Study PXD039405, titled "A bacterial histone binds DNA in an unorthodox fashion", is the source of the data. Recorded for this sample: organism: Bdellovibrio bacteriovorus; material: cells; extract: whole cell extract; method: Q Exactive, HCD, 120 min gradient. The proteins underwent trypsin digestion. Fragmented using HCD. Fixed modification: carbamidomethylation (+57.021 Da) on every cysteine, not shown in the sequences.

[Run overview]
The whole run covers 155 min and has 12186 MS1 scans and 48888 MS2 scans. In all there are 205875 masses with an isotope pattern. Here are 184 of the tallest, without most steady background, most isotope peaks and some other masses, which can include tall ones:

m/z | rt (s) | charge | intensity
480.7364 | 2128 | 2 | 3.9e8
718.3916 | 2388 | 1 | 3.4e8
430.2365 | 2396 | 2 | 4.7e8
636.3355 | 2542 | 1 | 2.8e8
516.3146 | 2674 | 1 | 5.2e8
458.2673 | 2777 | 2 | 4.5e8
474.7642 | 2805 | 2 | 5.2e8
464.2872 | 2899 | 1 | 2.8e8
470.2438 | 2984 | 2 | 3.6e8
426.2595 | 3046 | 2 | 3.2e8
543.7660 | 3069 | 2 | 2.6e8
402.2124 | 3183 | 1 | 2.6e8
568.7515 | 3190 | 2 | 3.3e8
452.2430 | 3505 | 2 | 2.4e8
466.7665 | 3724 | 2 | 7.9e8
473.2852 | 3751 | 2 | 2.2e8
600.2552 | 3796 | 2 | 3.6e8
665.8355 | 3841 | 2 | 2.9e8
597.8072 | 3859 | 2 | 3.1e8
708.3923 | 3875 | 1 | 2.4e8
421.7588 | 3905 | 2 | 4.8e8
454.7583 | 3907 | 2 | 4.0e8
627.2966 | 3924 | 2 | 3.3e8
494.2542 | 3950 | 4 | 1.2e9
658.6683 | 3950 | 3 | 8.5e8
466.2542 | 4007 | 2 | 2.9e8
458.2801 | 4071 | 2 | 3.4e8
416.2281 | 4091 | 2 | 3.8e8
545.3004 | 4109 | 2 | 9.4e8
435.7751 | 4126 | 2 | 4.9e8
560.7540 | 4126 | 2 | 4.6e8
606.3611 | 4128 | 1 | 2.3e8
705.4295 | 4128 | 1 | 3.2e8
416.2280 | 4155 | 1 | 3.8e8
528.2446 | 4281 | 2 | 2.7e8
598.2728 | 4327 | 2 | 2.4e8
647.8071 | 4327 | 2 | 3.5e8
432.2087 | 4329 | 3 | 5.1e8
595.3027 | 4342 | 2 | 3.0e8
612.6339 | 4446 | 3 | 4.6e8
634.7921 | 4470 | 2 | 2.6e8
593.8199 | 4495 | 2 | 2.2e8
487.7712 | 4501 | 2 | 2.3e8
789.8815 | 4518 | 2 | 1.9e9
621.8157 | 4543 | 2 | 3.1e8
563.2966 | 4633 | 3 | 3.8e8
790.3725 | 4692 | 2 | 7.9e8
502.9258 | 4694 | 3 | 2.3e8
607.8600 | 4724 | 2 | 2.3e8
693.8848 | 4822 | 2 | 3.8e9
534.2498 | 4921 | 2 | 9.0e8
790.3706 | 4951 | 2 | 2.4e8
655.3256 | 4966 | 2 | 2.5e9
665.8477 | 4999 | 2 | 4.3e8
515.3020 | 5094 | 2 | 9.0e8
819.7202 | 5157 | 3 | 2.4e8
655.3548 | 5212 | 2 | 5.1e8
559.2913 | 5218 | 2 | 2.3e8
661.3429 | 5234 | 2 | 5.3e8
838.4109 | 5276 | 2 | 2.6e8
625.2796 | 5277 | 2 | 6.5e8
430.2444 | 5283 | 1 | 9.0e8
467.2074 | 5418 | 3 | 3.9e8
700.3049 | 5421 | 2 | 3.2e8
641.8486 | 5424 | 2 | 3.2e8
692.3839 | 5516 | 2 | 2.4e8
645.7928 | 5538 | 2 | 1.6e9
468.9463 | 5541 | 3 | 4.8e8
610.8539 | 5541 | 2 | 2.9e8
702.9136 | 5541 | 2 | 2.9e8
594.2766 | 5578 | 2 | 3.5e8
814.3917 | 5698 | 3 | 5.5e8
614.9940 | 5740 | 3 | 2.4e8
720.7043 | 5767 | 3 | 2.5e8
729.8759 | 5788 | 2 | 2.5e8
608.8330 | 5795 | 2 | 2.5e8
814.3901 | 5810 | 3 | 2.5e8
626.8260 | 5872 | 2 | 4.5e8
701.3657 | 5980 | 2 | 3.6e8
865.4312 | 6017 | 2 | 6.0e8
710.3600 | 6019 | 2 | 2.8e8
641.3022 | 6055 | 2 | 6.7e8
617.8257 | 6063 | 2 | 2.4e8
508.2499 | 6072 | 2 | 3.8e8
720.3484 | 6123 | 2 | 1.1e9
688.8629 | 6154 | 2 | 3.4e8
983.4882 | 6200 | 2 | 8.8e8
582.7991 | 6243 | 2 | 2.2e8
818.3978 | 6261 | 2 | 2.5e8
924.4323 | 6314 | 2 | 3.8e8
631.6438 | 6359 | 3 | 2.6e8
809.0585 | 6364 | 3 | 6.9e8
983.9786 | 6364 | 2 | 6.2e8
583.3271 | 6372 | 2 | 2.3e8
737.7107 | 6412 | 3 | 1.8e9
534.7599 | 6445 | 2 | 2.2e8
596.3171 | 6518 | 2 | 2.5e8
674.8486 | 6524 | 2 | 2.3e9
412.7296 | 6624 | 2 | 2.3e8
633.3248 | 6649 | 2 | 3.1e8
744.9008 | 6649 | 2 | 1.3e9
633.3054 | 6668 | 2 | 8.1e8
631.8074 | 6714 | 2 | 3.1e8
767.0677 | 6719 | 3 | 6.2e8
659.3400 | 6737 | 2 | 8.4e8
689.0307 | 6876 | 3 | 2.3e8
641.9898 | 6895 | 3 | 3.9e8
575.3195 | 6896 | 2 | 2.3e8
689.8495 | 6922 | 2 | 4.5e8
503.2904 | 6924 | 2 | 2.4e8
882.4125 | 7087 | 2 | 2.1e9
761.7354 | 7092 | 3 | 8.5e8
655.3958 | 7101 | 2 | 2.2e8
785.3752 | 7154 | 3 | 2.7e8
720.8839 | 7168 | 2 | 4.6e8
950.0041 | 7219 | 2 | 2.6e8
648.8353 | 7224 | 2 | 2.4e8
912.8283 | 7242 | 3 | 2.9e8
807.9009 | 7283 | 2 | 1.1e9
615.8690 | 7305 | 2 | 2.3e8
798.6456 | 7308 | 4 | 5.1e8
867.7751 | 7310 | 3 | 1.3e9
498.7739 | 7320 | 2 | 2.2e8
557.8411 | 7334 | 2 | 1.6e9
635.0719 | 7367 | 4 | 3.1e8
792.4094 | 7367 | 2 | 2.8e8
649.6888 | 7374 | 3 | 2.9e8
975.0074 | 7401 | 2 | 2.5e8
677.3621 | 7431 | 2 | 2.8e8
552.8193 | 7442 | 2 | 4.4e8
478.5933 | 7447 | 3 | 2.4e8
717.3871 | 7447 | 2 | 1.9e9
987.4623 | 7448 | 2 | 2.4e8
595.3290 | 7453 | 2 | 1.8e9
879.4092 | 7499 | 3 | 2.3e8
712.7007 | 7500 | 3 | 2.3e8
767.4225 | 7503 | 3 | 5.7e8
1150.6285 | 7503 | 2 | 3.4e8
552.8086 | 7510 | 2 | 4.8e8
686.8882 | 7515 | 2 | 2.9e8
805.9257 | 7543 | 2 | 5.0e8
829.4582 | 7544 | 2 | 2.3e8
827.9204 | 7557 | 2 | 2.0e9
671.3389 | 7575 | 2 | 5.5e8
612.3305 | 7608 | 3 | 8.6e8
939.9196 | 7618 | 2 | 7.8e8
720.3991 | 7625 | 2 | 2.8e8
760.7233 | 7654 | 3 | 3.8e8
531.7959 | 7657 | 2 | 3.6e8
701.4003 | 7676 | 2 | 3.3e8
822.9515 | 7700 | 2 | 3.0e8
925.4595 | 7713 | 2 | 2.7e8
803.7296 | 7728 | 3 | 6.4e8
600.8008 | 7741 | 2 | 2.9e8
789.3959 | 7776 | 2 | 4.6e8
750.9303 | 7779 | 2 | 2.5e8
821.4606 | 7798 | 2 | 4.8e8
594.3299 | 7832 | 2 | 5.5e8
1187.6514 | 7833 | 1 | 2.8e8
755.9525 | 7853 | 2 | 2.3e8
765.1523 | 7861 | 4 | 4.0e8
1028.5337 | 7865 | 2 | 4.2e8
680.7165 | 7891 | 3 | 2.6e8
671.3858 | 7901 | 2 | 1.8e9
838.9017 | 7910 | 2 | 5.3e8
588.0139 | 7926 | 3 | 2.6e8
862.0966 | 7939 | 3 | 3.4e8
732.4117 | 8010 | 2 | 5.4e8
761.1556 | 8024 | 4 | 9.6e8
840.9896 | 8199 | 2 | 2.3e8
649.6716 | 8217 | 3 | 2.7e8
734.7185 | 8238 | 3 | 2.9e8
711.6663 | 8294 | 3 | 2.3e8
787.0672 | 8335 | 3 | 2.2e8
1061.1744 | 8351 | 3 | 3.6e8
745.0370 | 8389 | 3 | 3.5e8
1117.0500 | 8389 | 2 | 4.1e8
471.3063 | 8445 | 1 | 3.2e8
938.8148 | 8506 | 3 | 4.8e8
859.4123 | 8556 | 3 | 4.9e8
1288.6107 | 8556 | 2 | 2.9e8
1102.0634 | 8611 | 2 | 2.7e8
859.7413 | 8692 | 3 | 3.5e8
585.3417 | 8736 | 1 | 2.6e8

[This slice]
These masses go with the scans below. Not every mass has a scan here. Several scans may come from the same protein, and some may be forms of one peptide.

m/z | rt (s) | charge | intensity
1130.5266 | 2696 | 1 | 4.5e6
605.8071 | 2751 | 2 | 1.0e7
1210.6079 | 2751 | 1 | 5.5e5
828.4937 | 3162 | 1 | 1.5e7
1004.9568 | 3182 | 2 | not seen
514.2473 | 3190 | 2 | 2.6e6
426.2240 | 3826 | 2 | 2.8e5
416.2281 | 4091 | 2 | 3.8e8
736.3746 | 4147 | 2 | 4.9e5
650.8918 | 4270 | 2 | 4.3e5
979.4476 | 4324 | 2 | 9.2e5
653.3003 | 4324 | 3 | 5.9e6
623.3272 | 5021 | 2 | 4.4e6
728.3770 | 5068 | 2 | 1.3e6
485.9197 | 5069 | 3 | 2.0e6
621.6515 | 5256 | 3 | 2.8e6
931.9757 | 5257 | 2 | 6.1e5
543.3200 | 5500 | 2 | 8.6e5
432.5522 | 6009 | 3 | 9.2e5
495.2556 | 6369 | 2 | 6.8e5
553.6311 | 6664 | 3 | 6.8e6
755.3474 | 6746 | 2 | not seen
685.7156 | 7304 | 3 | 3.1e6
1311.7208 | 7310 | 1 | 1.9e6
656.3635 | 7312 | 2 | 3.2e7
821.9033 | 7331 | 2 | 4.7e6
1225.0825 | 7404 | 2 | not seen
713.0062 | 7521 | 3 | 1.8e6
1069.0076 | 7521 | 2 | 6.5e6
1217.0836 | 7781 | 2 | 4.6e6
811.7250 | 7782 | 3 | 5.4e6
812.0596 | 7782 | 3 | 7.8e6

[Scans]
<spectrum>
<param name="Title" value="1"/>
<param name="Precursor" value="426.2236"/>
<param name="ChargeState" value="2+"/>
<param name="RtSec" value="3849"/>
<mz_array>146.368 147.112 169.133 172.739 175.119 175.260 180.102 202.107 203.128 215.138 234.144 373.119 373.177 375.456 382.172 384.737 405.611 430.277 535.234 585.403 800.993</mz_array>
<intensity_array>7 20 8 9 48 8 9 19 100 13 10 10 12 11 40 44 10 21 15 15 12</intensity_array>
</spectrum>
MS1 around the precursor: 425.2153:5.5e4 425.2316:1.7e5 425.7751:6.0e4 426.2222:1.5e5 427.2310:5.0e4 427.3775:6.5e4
Proposed sequence: unknown

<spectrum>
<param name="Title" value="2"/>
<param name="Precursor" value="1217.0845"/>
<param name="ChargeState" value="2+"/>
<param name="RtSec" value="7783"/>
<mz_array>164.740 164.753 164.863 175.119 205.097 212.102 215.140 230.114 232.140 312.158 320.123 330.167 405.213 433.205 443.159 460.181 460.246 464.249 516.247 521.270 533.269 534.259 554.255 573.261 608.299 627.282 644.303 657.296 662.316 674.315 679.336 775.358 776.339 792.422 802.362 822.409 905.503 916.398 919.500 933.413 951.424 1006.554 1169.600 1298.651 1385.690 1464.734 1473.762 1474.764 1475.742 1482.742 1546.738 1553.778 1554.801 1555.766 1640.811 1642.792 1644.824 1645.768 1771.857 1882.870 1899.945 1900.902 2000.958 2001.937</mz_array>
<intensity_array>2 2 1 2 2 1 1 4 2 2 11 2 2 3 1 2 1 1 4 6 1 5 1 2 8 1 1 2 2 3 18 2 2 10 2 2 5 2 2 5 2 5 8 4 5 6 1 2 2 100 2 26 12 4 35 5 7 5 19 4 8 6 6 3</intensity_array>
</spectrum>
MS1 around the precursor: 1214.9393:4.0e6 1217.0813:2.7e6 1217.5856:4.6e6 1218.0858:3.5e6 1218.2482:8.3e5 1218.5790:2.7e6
Proposed sequence: GFDLTQMSAPSEYTLIASGTSTR
Est. probability: 99%
Alternative assignments: nothing close
Ions assigned: y_1 = 175.119 | y_4 = 464.249 | y_5 = 521.270 | y_6 = 608.299 | y_7 = 679.336 | y_8 = 792.422 | y_9 = 905.503 | y_10 = 1006.554 | y_12 = 1298.651 | y_13 = 1385.690 | y_14 = 1482.742 | y_15 = 1553.778 | y_16 = 1640.811 | y_17 = 1771.857 | y_19 = 2000.958 | b_2 = 205.097 | b_3 = 320.123 | b_4 = 433.205 | b_5 = 534.259 | b_6 = 662.316 | b_9 = 951.424 | y_14-H2O = 1464.734 | y_18-NH3 = 1882.870 | b_5-H2O = 516.247 | b_6-H2O = 644.303 | b_9-H2O = 933.413 | a_4 = 405.213 | internal TQ-H2O = 212.102 | internal LT = 215.140 | internal TQ = 230.114 | internal DLT-H2O = 312.158 | internal DLT = 330.167

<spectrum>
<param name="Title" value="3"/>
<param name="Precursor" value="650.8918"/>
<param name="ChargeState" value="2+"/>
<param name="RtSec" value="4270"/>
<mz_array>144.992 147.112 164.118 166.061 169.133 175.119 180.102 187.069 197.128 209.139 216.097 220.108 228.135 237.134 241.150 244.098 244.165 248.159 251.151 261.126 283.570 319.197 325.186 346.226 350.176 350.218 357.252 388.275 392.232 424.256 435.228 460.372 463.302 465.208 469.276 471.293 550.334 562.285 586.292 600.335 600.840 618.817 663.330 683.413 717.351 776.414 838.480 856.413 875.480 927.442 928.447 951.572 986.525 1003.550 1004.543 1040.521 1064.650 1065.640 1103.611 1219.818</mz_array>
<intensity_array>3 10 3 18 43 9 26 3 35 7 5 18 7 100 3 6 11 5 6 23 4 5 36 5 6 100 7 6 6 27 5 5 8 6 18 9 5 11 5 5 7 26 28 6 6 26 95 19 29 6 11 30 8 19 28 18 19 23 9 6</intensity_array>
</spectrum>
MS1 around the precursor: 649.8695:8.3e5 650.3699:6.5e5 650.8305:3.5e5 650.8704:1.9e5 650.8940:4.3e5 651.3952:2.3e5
Proposed sequence: VHIIPAAQNPLK
Est. probability: 99%
Alternative assignments: nothing close
Ions assigned: y_1 = 147.112 | y_3 = 357.252 | y_4 = 471.293 | y_8 = 838.480 | y_9 = 951.572 | y_10 = 1064.650 | b_2 = 237.134 | b_3 = 350.218 | b_4 = 463.302 | a_2 = 209.139 | internal NPL = 325.186

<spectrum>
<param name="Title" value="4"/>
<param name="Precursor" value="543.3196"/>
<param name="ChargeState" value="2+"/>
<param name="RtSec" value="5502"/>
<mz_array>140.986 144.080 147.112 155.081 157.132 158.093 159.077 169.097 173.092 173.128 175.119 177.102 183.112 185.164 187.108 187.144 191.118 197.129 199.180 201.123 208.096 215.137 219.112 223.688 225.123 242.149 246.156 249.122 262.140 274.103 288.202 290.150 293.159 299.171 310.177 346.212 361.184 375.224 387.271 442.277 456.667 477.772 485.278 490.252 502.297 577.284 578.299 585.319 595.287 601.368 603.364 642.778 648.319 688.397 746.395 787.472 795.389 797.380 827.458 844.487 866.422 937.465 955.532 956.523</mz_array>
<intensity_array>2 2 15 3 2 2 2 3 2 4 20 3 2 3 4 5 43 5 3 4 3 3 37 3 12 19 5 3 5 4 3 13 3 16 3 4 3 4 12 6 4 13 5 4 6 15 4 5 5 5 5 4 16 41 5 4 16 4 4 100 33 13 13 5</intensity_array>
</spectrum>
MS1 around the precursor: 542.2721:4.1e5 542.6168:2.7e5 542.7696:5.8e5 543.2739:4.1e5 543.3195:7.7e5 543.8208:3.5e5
Proposed sequence: LQGVSVDLVR
Est. probability: 99%
Alternative assignments: nothing close
Ions assigned: y_1 = 175.119 | y_3 = 387.271 | y_4 = 502.297 | y_5 = 601.368 | y_6 = 688.397 | y_7 = 787.472 | y_8 = 844.487 | b_2 = 242.149 | b_3 = 299.171 | y_1-NH3 = 158.093 | y_8-NH3 = 827.458 | y_9-H2O^2 = 477.772 | b_2-NH3 = 225.123 | internal VS-H2O = 169.097 | internal VS = 187.108

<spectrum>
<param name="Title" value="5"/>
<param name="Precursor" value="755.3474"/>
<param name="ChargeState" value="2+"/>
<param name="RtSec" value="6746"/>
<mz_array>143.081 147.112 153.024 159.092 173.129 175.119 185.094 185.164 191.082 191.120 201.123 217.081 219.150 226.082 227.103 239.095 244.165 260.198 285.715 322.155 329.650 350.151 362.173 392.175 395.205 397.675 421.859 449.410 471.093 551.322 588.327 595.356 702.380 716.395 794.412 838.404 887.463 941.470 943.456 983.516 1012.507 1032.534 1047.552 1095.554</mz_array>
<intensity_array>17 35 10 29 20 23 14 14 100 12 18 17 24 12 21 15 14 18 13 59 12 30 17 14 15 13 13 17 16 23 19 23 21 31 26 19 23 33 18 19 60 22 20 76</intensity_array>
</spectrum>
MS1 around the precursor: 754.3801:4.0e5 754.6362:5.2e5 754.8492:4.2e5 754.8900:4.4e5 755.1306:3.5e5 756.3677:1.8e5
Proposed sequence: YWM(ox)AFNEYQLK with an M+1 precursor
Est. probability: 99%
Alternative assignments: nothing close
Ions assigned: y_1 = 147.112 | y_2 = 260.198 | y_4 = 551.322 | y_6 = 794.412 | y_7 = 941.470 | y_8 = 1012.507 | b_2 = 350.151 | y_9-CH4SO = 1095.554 | a_2 = 322.155 | Imm-W = 159.092

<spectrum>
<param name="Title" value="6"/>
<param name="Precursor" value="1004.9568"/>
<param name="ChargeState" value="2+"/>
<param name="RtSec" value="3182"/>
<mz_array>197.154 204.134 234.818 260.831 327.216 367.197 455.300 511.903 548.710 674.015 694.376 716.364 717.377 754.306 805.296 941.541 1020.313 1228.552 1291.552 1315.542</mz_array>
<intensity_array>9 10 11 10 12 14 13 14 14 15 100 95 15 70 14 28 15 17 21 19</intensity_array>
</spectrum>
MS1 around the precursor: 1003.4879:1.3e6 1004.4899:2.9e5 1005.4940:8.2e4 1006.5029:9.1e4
Proposed sequence: none found

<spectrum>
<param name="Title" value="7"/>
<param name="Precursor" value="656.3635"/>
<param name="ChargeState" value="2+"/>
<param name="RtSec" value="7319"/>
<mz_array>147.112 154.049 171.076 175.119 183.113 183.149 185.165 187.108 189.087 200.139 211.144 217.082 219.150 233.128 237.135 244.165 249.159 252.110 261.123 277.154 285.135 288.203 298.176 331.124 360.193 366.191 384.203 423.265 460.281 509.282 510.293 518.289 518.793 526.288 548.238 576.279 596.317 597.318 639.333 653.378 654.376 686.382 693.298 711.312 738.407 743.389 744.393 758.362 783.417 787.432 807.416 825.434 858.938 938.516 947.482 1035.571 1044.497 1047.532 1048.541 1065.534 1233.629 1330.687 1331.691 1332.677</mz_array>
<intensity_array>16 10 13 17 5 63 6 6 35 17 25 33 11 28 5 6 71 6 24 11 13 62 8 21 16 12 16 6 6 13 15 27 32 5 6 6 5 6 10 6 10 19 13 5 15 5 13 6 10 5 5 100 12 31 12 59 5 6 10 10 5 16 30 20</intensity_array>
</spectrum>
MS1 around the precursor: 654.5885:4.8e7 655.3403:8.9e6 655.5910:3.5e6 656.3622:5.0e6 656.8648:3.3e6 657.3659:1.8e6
Proposed sequence: YLPLSVESYIK
Est. probability: 99%
Alternative assignments: nothing close
Ions assigned: y_1 = 147.112 | y_3 = 423.265 | y_4 = 510.293 | y_5 = 639.333 | y_6 = 738.407 | y_7 = 825.434 | y_8 = 938.516 | y_9 = 1035.571 | y_9^2 = 518.289 | b_2 = 277.154 | y_7-H2O = 807.416 | y_9-H2O^2 = 509.282 | a_2 = 249.159 | internal PLS = 298.176 | internal PLSVE = 526.288 | y_9^2 iso1 = 518.793

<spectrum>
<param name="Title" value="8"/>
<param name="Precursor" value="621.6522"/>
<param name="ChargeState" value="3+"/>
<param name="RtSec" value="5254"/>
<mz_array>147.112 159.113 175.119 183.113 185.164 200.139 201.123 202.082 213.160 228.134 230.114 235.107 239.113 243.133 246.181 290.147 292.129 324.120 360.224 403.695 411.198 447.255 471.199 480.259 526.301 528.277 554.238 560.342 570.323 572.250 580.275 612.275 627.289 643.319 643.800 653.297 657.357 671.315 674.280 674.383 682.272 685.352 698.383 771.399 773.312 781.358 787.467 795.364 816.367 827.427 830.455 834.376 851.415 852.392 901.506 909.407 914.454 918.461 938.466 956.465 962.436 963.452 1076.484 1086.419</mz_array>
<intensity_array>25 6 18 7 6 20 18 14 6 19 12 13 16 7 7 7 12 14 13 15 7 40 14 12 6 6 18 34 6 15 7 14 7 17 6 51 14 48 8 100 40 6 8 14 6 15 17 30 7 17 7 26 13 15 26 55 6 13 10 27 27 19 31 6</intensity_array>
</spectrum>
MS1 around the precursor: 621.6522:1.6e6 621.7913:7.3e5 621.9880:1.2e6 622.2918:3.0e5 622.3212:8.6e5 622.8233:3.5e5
Proposed sequence: FGEHTVYQNINLSNVK
Est. probability: 99%
Alternative assignments: nothing close
Ions assigned: y_1 = 147.112 | y_2 = 246.181 | y_3 = 360.224 | y_4 = 447.255 | y_5 = 560.342 | y_6 = 674.383 | y_7 = 787.467 | y_8 = 901.506 | b_4 = 471.199 | b_5 = 572.250 | b_6 = 671.315 | b_7 = 834.376 | b_8 = 962.436 | b_9 = 1076.484 | y_6-NH3 = 657.357 | b_5-H2O = 554.238 | b_6-H2O = 653.297 | b_7-H2O = 816.367 | b_11-NH3^2 = 643.800 | a_6 = 643.319 | internal TV-H2O = 183.113 | internal NI-CO = 200.139 | internal TV = 201.123 | internal SN = 202.082 | internal NI = 228.134 | internal HT = 239.113 | internal YQ = 292.129

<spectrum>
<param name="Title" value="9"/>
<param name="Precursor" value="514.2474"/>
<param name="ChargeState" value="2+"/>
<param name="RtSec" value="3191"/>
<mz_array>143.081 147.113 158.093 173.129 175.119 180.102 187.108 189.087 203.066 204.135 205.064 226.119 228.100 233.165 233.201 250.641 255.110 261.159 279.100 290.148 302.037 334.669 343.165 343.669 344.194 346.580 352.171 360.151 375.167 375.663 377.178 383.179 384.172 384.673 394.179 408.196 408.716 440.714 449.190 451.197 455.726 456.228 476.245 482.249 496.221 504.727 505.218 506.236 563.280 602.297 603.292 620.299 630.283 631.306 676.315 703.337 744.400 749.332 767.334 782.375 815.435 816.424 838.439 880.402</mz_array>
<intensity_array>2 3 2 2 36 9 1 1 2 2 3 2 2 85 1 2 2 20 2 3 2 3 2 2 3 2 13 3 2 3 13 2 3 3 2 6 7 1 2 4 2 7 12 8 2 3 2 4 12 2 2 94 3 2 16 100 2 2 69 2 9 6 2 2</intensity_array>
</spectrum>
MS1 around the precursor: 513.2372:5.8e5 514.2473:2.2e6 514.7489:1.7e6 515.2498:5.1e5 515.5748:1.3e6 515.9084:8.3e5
Proposed sequence: FIM(ox)GSVSDR
Est. probability: 99%
Alternative assignments: nothing close
Ions assigned: y_1 = 175.119 | y_2 = 290.148 | y_3 = 377.178 | y_4 = 476.245 | y_5 = 563.280 | y_6 = 620.299 | y_7 = 767.334 | y_7^2 = 384.172 | y_8^2 = 440.714 | b_2 = 261.159 | b_3 = 408.196 | y_1-NH3 = 158.093 | y_3-NH3 = 360.151 | y_6-H2O = 602.297 | y_7-CH4SO = 703.337 | y_7-H2O = 749.332 | y_7-CH4SO^2 = 352.171 | y_7-H2O^2 = 375.167 | y_7-NH3^2 = 375.663 | y_8-CH4SO = 816.424 | y_8-CH4SO^2 = 408.716 | b_3-CH4SO = 344.194 | a_2 = 233.165 | parent-CH4SO^2 = 482.249 | internal SV = 187.108 | internal SD = 203.066 | internal M(ox)G = 205.064

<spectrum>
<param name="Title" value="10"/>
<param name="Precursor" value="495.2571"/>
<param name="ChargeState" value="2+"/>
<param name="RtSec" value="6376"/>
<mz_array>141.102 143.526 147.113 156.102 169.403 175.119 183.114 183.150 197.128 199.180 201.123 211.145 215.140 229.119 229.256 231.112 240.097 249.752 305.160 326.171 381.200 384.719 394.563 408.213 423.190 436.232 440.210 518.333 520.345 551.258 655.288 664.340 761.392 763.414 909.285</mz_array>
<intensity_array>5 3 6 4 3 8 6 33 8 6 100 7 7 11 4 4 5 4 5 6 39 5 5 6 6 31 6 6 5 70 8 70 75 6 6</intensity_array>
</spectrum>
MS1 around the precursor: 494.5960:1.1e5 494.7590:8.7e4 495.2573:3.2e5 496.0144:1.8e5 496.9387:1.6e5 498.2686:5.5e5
Proposed sequence: DIPLDNFR
Est. probability: 99%
Alternative assignments: nothing close
Ions assigned: y_1 = 175.119 | y_3 = 436.232 | y_4 = 551.258 | y_5 = 664.340 | y_6 = 761.392 | y_6^2 = 381.200 | b_2 = 229.119 | b_3 = 326.171 | y_2-NH3 = 305.160 | a_2 = 201.123 | internal IP-CO = 183.150 | internal IP = 211.145 | internal PLDN = 440.210

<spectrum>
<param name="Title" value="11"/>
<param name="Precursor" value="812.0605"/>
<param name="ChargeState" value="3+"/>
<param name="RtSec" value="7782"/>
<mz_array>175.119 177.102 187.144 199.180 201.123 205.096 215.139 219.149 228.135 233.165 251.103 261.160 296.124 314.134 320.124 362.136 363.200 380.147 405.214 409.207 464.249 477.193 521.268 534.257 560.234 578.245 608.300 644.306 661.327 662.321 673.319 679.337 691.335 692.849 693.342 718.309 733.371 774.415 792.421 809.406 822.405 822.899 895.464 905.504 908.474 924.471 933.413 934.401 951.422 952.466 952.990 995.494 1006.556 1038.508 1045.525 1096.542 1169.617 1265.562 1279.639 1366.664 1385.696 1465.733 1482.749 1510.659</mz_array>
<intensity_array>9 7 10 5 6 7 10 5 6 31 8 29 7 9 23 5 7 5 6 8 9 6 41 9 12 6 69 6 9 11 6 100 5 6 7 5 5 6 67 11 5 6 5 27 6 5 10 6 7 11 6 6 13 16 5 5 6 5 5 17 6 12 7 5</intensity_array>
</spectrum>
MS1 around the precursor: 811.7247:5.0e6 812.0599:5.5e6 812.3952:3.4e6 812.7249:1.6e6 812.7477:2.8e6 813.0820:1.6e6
Proposed sequence: GFDLTQMSAPSEYTLIASGTSTR with an M+1 precursor
Est. probability: 99%
Alternative assignments: nothing close
Ions assigned: y_1 = 175.119 | y_3 = 363.200 | y_4 = 464.249 | y_5 = 521.268 | y_6 = 608.300 | y_7 = 679.337 | y_8 = 792.421 | y_9 = 905.504 | y_10 = 1006.556 | y_11 = 1169.617 | y_13 = 1385.696 | y_13^2 = 693.342 | y_14 = 1482.749 | b_2 = 205.096 | b_3 = 320.124 | b_5 = 534.257 | b_6 = 662.321 | b_9 = 951.422 | y_7-H2O = 661.327 | y_8-H2O = 774.415 | y_14-NH3 = 1465.733 | y_14-NH3^2 = 733.371 | b_6-H2O = 644.306 | b_9-H2O = 933.413 | b_9-NH3 = 934.401 | b_14-H2O = 1510.659 | a_2 = 177.102 | internal LT-CO = 187.144 | internal LT = 215.139 | internal PSE-H2O = 296.124 | internal PSE = 314.134 | internal SEY-H2O = 362.136 | internal SEY = 380.147 | internal PSEYT = 578.245

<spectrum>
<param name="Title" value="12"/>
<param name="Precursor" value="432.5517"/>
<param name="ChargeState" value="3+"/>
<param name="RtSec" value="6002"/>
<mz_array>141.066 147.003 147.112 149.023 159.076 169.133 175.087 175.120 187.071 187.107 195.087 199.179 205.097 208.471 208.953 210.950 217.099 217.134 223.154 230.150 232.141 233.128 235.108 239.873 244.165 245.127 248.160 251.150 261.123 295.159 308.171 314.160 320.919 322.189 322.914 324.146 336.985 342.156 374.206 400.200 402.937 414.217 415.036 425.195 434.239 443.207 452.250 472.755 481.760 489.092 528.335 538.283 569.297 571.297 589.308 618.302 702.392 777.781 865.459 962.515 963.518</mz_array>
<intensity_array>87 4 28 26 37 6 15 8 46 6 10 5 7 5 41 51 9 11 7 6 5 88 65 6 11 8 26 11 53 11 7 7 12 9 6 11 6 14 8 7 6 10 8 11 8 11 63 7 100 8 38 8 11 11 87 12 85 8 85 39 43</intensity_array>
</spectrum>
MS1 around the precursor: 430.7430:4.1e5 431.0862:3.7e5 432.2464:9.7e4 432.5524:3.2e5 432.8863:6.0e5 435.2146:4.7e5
Proposed sequence: ADFPYLHGFTK
Est. probability: 99%
Alternative assignments: nothing close
Ions assigned: y_1 = 147.112 | y_2 = 248.160 | y_4 = 452.250 | y_5 = 589.308 | y_5^2 = 295.159 | y_6 = 702.392 | y_7 = 865.459 | y_8 = 962.515 | y_8^2 = 481.760 | b_2 = 187.071 | y_2-H2O = 230.150 | y_4-H2O = 434.239 | y_5-H2O = 571.297 | y_8-H2O^2 = 472.755 | a_2 = 159.076 | internal HG = 195.087 | internal GF = 205.097 | internal FP-CO = 217.134 | internal LH-CO = 223.154 | internal PY-CO = 233.128 | internal FP = 245.127 | internal LH = 251.150 | internal PY = 261.123 | internal LHG = 308.171 | internal HGF = 342.156 | internal PYL = 374.206 | internal YLH = 414.217 | internal HGFT = 443.207 | y_8 iso1 = 963.518

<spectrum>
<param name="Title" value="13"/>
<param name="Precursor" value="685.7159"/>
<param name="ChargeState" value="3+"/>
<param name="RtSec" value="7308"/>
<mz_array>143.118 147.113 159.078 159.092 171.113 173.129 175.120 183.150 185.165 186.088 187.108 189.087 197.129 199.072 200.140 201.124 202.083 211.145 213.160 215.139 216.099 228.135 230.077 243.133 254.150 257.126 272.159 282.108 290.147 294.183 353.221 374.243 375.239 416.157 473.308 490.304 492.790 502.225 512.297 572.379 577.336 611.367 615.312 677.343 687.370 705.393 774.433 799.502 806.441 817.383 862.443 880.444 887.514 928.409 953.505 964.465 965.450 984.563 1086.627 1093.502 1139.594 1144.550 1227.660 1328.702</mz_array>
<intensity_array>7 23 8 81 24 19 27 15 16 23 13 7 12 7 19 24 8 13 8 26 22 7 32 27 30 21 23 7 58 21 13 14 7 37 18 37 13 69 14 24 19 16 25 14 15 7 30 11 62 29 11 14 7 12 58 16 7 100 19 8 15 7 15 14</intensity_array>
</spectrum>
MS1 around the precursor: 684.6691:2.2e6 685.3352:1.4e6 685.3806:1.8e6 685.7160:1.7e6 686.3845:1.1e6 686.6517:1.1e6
Proposed sequence: VATVLELTNEPIYVHLSR with an M+1 precursor
Est. probability: 99%
Alternative assignments: nothing close
Ions assigned: y_1 = 175.120 | y_3 = 375.239 | y_4 = 512.297 | y_5 = 611.367 | y_6 = 774.433 | y_7 = 887.514 | y_8 = 984.563 | y_8^2 = 492.790 | y_10 = 1227.660 | y_11 = 1328.702 | b_2 = 171.113 | b_3 = 272.159 | b_3-H2O = 254.150 | b_4-H2O = 353.221 | a_2 = 143.118

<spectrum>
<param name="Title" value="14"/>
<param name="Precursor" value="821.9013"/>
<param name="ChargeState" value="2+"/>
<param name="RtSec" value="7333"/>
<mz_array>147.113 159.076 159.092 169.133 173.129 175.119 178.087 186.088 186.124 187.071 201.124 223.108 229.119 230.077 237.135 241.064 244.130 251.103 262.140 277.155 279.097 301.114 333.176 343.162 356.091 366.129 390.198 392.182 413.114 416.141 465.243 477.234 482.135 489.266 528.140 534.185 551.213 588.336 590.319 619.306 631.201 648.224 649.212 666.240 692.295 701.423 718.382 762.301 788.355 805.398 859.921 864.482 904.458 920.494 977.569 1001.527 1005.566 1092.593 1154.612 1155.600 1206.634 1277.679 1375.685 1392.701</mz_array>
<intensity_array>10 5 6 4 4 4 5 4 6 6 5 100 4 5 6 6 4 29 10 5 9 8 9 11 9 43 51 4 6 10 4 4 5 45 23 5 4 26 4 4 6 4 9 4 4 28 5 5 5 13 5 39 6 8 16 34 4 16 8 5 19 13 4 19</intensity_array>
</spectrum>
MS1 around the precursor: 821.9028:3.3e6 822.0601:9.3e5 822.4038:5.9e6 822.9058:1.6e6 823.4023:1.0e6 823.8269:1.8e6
Proposed sequence: SYDANDLYLVVGADK
Est. probability: 99%
Alternative assignments: nothing close
Ions assigned: y_1 = 147.113 | y_2 = 262.140 | y_3 = 333.176 | y_4 = 390.198 | y_5 = 489.266 | y_6 = 588.336 | y_7 = 701.423 | y_8 = 864.482 | y_9 = 977.569 | y_10 = 1092.593 | y_11 = 1206.634 | y_12 = 1277.679 | y_13 = 1392.701 | b_2 = 251.103 | b_3 = 366.129 | b_5 = 551.213 | b_6 = 666.240 | y_2-H2O = 244.130 | y_13-NH3 = 1375.685 | b_5-NH3 = 534.185 | b_6-H2O = 648.224 | b_6-NH3 = 649.212 | b_7-NH3 = 762.301 | a_2 = 223.108 | internal DA-CO = 159.076 | internal AN = 186.088 | internal DA = 187.071 | internal DL-CO = 201.124 | internal DL = 229.119 | internal ND = 230.077 | internal LY = 277.155 | internal YD = 279.097 | internal DAN = 301.114 | internal NDL = 343.162 | internal DLY = 392.182 | internal DAND = 416.141

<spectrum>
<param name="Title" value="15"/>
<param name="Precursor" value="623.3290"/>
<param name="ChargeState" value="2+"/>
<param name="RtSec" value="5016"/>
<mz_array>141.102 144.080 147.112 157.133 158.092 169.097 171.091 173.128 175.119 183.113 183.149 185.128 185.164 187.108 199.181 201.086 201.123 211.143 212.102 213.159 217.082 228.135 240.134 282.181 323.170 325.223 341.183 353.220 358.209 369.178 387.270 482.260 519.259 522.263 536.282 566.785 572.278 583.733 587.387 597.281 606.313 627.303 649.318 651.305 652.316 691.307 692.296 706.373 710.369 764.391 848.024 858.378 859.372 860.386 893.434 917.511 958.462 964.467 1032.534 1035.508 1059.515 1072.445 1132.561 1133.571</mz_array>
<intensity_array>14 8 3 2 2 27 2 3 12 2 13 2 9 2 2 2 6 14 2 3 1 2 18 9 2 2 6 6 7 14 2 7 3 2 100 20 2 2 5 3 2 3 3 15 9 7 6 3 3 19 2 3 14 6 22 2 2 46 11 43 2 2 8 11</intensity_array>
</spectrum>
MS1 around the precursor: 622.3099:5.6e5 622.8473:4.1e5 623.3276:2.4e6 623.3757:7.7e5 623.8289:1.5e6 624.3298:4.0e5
Proposed sequence: LPAAEIDPTYR
Est. probability: 99%
Alternative assignments: nothing close
Ions assigned: y_1 = 175.119 | y_4 = 536.282 | y_5 = 651.305 | y_6 = 764.391 | y_7 = 893.434 | y_8 = 964.467 | y_9 = 1035.508 | y_10 = 1132.561 | y_10^2 = 566.785 | b_2 = 211.143 | b_3 = 282.181 | b_4 = 353.220 | b_5 = 482.260 | b_7 = 710.369 | y_1-NH3 = 158.092 | y_4-NH3 = 519.259 | a_2 = 183.149 | a_4 = 325.223 | internal PA-CO = 141.102 | internal PA = 169.097 | internal AE = 201.086 | internal PAA = 240.134 | internal PAAE = 369.178 | y_10 iso1 = 1133.571

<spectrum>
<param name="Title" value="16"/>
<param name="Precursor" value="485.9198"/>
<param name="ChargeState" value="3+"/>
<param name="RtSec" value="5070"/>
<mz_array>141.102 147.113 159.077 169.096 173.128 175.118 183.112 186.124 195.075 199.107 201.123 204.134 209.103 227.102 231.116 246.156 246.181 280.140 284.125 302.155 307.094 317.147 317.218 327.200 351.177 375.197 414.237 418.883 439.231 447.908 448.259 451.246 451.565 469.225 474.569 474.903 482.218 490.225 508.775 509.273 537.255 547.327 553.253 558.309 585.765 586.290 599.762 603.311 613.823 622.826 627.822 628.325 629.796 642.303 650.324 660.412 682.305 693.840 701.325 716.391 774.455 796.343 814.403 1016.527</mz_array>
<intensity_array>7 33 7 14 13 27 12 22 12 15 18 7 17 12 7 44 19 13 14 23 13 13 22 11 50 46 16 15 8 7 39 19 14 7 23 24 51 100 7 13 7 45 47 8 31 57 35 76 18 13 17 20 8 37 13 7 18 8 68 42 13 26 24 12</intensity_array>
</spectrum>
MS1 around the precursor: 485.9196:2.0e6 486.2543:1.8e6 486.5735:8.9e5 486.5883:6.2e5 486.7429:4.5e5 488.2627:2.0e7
Proposed sequence: HAAAMAENIVMAVK
Est. probability: 99%
Alternative assignments: nothing close
Ions assigned: y_1 = 147.113 | y_2 = 246.181 | y_3 = 317.218 | y_4 = 448.259 | y_5 = 547.327 | y_6 = 660.412 | y_7 = 774.455 | b_2 = 209.103 | b_3 = 280.140 | b_4 = 351.177 | b_5 = 482.218 | b_6 = 553.253 | b_8 = 796.343 | internal VMA = 302.155 | internal NIV = 327.200

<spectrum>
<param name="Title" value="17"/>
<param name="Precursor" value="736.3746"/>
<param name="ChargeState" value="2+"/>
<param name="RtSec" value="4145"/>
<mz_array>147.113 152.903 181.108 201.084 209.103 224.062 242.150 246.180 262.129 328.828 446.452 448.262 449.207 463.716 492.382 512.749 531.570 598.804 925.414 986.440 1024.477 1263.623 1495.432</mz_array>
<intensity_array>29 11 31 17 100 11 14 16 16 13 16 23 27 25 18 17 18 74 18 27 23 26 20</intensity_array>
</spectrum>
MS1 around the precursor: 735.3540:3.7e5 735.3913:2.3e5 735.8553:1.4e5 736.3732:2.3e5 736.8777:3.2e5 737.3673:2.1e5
Compared with scan 16, this peptide measures about 16.00 Da heavier. Recurring here: scan 16's b_2, y_1, y_2 and y_4.
Proposed sequence: HAAAM(ox)AENIVMAVK
Est. probability: 90%
Alternative assignments: nothing close
Ions assigned: y_1 = 147.113 | y_2 = 246.180 | y_4 = 448.262 | y_12 = 1263.623 | b_2 = 209.103 | b_9 = 925.414 | b_10 = 1024.477 | b_10^2 = 512.749 | b_3-H2O = 262.129 | a_2 = 181.108 | internal AE = 201.084

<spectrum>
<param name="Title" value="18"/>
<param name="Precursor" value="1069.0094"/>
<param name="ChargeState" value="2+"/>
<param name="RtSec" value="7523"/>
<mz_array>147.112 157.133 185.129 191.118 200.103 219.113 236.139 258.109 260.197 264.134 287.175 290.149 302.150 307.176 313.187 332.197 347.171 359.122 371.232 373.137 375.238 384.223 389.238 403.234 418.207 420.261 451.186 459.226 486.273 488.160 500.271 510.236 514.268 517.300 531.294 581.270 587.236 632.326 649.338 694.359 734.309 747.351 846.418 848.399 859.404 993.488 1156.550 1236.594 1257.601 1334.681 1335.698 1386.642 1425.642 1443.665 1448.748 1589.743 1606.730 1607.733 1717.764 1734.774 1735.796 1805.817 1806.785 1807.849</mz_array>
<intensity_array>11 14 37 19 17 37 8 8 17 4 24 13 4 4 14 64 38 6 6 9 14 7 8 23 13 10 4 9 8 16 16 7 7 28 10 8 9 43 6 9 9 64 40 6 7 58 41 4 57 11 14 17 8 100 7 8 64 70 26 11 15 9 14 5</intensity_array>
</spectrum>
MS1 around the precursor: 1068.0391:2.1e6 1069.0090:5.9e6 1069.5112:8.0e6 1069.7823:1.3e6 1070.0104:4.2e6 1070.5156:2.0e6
Proposed sequence: LAFAQYGETYFVDDQEIK
Est. probability: 99%
Alternative assignments: nothing close
Ions assigned: y_1 = 147.112 | y_2 = 260.197 | y_3 = 389.238 | y_4 = 517.300 | y_5 = 632.326 | y_6 = 747.351 | y_7 = 846.418 | y_8 = 993.488 | y_9 = 1156.550 | y_10 = 1257.601 | y_11 = 1386.642 | y_12 = 1443.665 | y_13 = 1606.730 | y_14 = 1734.774 | y_15 = 1805.817 | b_2 = 185.129 | b_3 = 332.197 | b_4 = 403.234 | b_5 = 531.294 | b_6 = 694.359 | y_3-H2O = 371.232 | y_4-NH3 = 500.271 | y_12-H2O = 1425.642 | y_14-NH3 = 1717.764 | b_5-NH3 = 514.268 | a_2 = 157.133 | a_4 = 375.238 | internal AF-CO = 191.118 | internal AQ = 200.103 | internal AF = 219.113 | internal QE = 258.109 | internal AFA = 290.149 | internal FAQ = 347.171 | internal DDQ = 359.122 | internal DQE = 373.137 | internal AFAQ = 418.207 | internal DDQE = 488.160 | internal FAQY = 510.236 | y_13 iso1 = 1607.733

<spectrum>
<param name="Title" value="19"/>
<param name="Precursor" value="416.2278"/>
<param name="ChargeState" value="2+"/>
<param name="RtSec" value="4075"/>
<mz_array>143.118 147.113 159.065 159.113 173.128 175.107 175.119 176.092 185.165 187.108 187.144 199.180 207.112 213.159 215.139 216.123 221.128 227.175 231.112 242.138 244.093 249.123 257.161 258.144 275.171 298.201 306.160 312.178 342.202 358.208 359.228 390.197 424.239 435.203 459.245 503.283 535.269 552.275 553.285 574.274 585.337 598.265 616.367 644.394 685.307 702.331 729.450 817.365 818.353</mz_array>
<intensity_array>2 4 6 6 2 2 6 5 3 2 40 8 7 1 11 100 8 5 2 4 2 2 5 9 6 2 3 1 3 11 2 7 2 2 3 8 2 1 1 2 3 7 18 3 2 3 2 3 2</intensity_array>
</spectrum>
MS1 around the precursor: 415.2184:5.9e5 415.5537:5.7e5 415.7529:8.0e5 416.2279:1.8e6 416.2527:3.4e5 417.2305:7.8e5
Proposed sequence: no peptide assigned

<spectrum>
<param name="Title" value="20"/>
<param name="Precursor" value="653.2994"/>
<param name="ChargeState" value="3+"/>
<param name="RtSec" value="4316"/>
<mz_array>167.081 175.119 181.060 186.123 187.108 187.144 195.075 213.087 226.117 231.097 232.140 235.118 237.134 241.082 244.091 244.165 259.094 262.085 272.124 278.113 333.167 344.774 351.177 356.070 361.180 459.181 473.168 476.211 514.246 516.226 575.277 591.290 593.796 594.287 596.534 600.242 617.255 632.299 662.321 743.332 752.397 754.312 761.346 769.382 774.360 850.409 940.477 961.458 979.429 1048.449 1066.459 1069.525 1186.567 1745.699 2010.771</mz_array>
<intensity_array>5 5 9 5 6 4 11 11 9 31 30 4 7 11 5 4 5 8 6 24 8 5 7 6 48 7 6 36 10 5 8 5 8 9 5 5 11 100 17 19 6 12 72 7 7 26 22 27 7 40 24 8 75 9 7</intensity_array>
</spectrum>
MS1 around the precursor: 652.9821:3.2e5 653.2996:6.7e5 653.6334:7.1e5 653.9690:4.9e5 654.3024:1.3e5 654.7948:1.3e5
Proposed sequence: EEYNVHPQSIEGVDEGR
Est. probability: 99%
Alternative assignments: nothing close
Ions assigned: y_1 = 175.119 | y_2 = 232.140 | y_3 = 361.180 | y_4 = 476.211 | y_5 = 575.277 | y_6 = 632.299 | y_7 = 761.346 | y_9 = 961.458 | y_11 = 1186.567 | y_11^2 = 593.796 | y_12^2 = 662.321 | y_15^2 = 850.409 | b_2 = 259.094 | y_4-NH3 = 459.181 | y_7-H2O = 743.332 | b_2-H2O = 241.082 | b_5-H2O = 617.255 | b_6-H2O = 754.312 | b_8-H2O = 979.429 | b_9-H2O = 1066.459 | a_2 = 231.097 | internal PQ = 226.117 | internal HP = 235.118 | internal VH = 237.134 | internal GVD = 272.124 | internal YN = 278.113 | internal NVH = 351.177

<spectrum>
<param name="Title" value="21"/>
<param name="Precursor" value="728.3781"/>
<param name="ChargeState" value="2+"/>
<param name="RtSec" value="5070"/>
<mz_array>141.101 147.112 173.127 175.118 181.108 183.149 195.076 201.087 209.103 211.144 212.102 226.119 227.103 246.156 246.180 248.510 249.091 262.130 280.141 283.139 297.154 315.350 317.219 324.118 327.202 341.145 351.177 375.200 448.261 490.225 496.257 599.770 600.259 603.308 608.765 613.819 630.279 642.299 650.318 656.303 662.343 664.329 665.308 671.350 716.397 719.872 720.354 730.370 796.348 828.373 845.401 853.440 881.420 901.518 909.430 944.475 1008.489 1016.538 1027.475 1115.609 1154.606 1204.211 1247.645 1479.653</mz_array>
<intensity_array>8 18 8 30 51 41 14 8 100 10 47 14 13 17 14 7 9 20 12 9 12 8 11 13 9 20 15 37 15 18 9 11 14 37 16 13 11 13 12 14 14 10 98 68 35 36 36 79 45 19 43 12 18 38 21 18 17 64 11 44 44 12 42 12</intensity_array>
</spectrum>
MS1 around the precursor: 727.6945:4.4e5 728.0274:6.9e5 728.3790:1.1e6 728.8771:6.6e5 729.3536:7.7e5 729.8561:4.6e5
The same neutral mass as scan 16, in a different charge state and at about the same time. Shared peaks include that scan's b_2, b_3, b_4, b_8, y_1, y_2, y_3 and y_4.
Proposed sequence: HAAAMAENIVMAVK
Est. probability: 99%
Alternative assignments: nothing close
Ions assigned: y_1 = 147.112 | y_2 = 246.180 | y_3 = 317.219 | y_4 = 448.261 | y_12 = 1247.645 | b_2 = 209.103 | b_3 = 280.141 | b_4 = 351.177 | b_8 = 796.348 | b_9 = 909.430 | b_10 = 1008.489 | b_3-H2O = 262.130 | a_2 = 181.108 | parent-NH3^2 = 719.872 | internal NIV = 327.202

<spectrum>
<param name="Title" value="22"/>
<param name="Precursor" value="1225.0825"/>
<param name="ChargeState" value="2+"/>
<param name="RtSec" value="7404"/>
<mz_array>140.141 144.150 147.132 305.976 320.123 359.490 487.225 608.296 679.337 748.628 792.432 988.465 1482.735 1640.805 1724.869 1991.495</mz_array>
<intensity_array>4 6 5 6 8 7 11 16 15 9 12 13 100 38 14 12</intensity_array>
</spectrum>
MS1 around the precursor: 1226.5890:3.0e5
Relative to scan 2, the neutral mass is about 16.00 Da heavier. The peaks in common include scan 2's b_3, y_6, y_7, y_14 and y_16.
Proposed sequence: GFDLTQM(ox)SAPSEYTLIASGTSTR
Est. probability: 90%
Alternative assignments: nothing close
Ions assigned: y_6 = 608.296 | y_7 = 679.337 | y_14 = 1482.735 | y_16 = 1640.805 | b_3 = 320.123

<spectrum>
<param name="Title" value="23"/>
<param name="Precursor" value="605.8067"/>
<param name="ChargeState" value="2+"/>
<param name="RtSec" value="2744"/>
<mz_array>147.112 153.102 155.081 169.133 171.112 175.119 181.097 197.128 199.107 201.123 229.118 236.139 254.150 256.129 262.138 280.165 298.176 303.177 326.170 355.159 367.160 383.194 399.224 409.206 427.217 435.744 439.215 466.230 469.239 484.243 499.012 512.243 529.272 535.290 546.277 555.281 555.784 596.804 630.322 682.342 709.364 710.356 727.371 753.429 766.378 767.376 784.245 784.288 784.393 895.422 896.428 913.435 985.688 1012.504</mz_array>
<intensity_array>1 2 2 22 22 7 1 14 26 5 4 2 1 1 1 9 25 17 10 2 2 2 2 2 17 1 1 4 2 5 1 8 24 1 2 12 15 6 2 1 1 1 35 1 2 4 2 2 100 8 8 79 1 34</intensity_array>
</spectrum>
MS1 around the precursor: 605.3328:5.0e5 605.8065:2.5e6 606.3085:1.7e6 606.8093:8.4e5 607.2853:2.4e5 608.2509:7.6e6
Proposed sequence: TPVEGPTPEQR
Est. probability: 99%
Alternative assignments: nothing close
Ions assigned: y_1 = 175.119 | y_2 = 303.177 | y_4 = 529.272 | y_5 = 630.322 | y_6 = 727.371 | y_7 = 784.393 | y_8 = 913.435 | y_9 = 1012.504 | y_10^2 = 555.281 | b_2 = 199.107 | b_3 = 298.176 | b_4 = 427.217 | b_5 = 484.243 | b_7 = 682.342 | y_4-NH3 = 512.243 | y_6-H2O = 709.364 | y_7-H2O = 766.378 | y_8-H2O = 895.422 | y_10-H2O^2 = 546.277 | b_2-H2O = 181.097 | b_3-H2O = 280.165 | b_4-H2O = 409.206 | b_5-H2O = 466.230 | a_2 = 171.112 | a_4 = 399.224 | parent-H2O^2 = 596.804 | internal GP = 155.081 | internal PV-CO = 169.133 | internal PV = 197.128 | internal VE-CO = 201.123 | internal VE = 229.118 | internal GPT = 256.129 | internal PVE = 326.170 | internal PEQ = 355.159 | internal PVEG = 383.194 | y_10^2 iso1 = 555.784 | y_8-H2O iso1 = 896.428

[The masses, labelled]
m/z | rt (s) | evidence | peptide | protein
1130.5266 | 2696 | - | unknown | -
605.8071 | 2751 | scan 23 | TPVEGPTPEQR | rsfS
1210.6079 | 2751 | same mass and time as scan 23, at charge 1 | TPVEGPTPEQR | rsfS
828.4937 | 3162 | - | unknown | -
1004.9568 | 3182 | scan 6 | unknown | -
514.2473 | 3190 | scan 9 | FIM(ox)GSVSDR | glpT
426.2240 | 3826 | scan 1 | unknown | -
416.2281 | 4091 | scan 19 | unknown | -
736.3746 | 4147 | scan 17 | HAAAM(ox)AENIVMAVK | rsfS
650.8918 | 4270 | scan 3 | VHIIPAAQNPLK | rsfS
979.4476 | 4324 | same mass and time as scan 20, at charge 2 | EEYNVHPQSIEGVDEGR | rsfS
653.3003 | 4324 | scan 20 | EEYNVHPQSIEGVDEGR | rsfS
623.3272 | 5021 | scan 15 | LPAAEIDPTYR | glpT
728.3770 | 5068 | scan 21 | HAAAMAENIVMAVK | rsfS
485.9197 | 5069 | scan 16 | HAAAMAENIVMAVK | rsfS
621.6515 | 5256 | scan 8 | FGEHTVYQNINLSNVK | Methyltransferase (Q6MP37)
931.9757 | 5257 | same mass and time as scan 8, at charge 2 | FGEHTVYQNINLSNVK | Methyltransferase (Q6MP37)
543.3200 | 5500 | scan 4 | LQGVSVDLVR | Putative transporter (Q6MQH8)
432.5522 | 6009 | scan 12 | ADFPYLHGFTK | Methyltransferase (Q6MP37)
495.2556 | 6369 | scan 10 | DIPLDNFR | Putative transporter (Q6MQH8)
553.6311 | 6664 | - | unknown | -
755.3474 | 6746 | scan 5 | YWM(ox)AFNEYQLK with an M+1 precursor | Methyltransferase (Q6MP37)
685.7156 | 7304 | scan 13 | VATVLELTNEPIYVHLSR with an M+1 precursor | Putative transporter (Q6MQH8)
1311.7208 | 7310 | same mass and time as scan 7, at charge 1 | YLPLSVESYIK | rsfS
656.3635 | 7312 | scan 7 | YLPLSVESYIK | rsfS
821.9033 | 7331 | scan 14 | SYDANDLYLVVGADK | rsfS
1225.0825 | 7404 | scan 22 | GFDLTQM(ox)SAPSEYTLIASGTSTR | rsfS
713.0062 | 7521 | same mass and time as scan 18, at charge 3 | LAFAQYGETYFVDDQEIK | rsfS
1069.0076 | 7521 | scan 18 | LAFAQYGETYFVDDQEIK | rsfS
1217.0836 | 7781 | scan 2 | GFDLTQMSAPSEYTLIASGTSTR | rsfS
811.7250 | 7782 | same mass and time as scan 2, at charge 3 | GFDLTQMSAPSEYTLIASGTSTR | rsfS
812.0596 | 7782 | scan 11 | GFDLTQMSAPSEYTLIASGTSTR with an M+1 precursor | rsfS

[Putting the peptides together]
- Scans 2, 3, 7, 11, 14, 16, 17, 18, 20, 21, 22 and 23: 8 peptides of Multifunctional fusion protein (rsfS, Q6MGS6). These scans cover residues 33-55, 61-78, 95-109, 197-207 and 243-296 of its 342 residues.
- Scans 4, 10 and 13: 3 peptides of Putative transporter (Bd0489, Q6MQH8). These scans cover residues 41-50, 194-211 and 247-254 of its 254 residues.
- Scans 5, 8 and 12: 3 peptides of Methyltransferase (Bd1029, Q6MP37). These scans cover residues 2-12, 24-39 and 162-172 of its 270 residues.
- Scans 9 and 15: 2 peptides of Glycerol-3-phosphate transporter (glpT, P08194, Escherichia coli). These scans cover residues 14-24 and 81-89 of its 452 residues.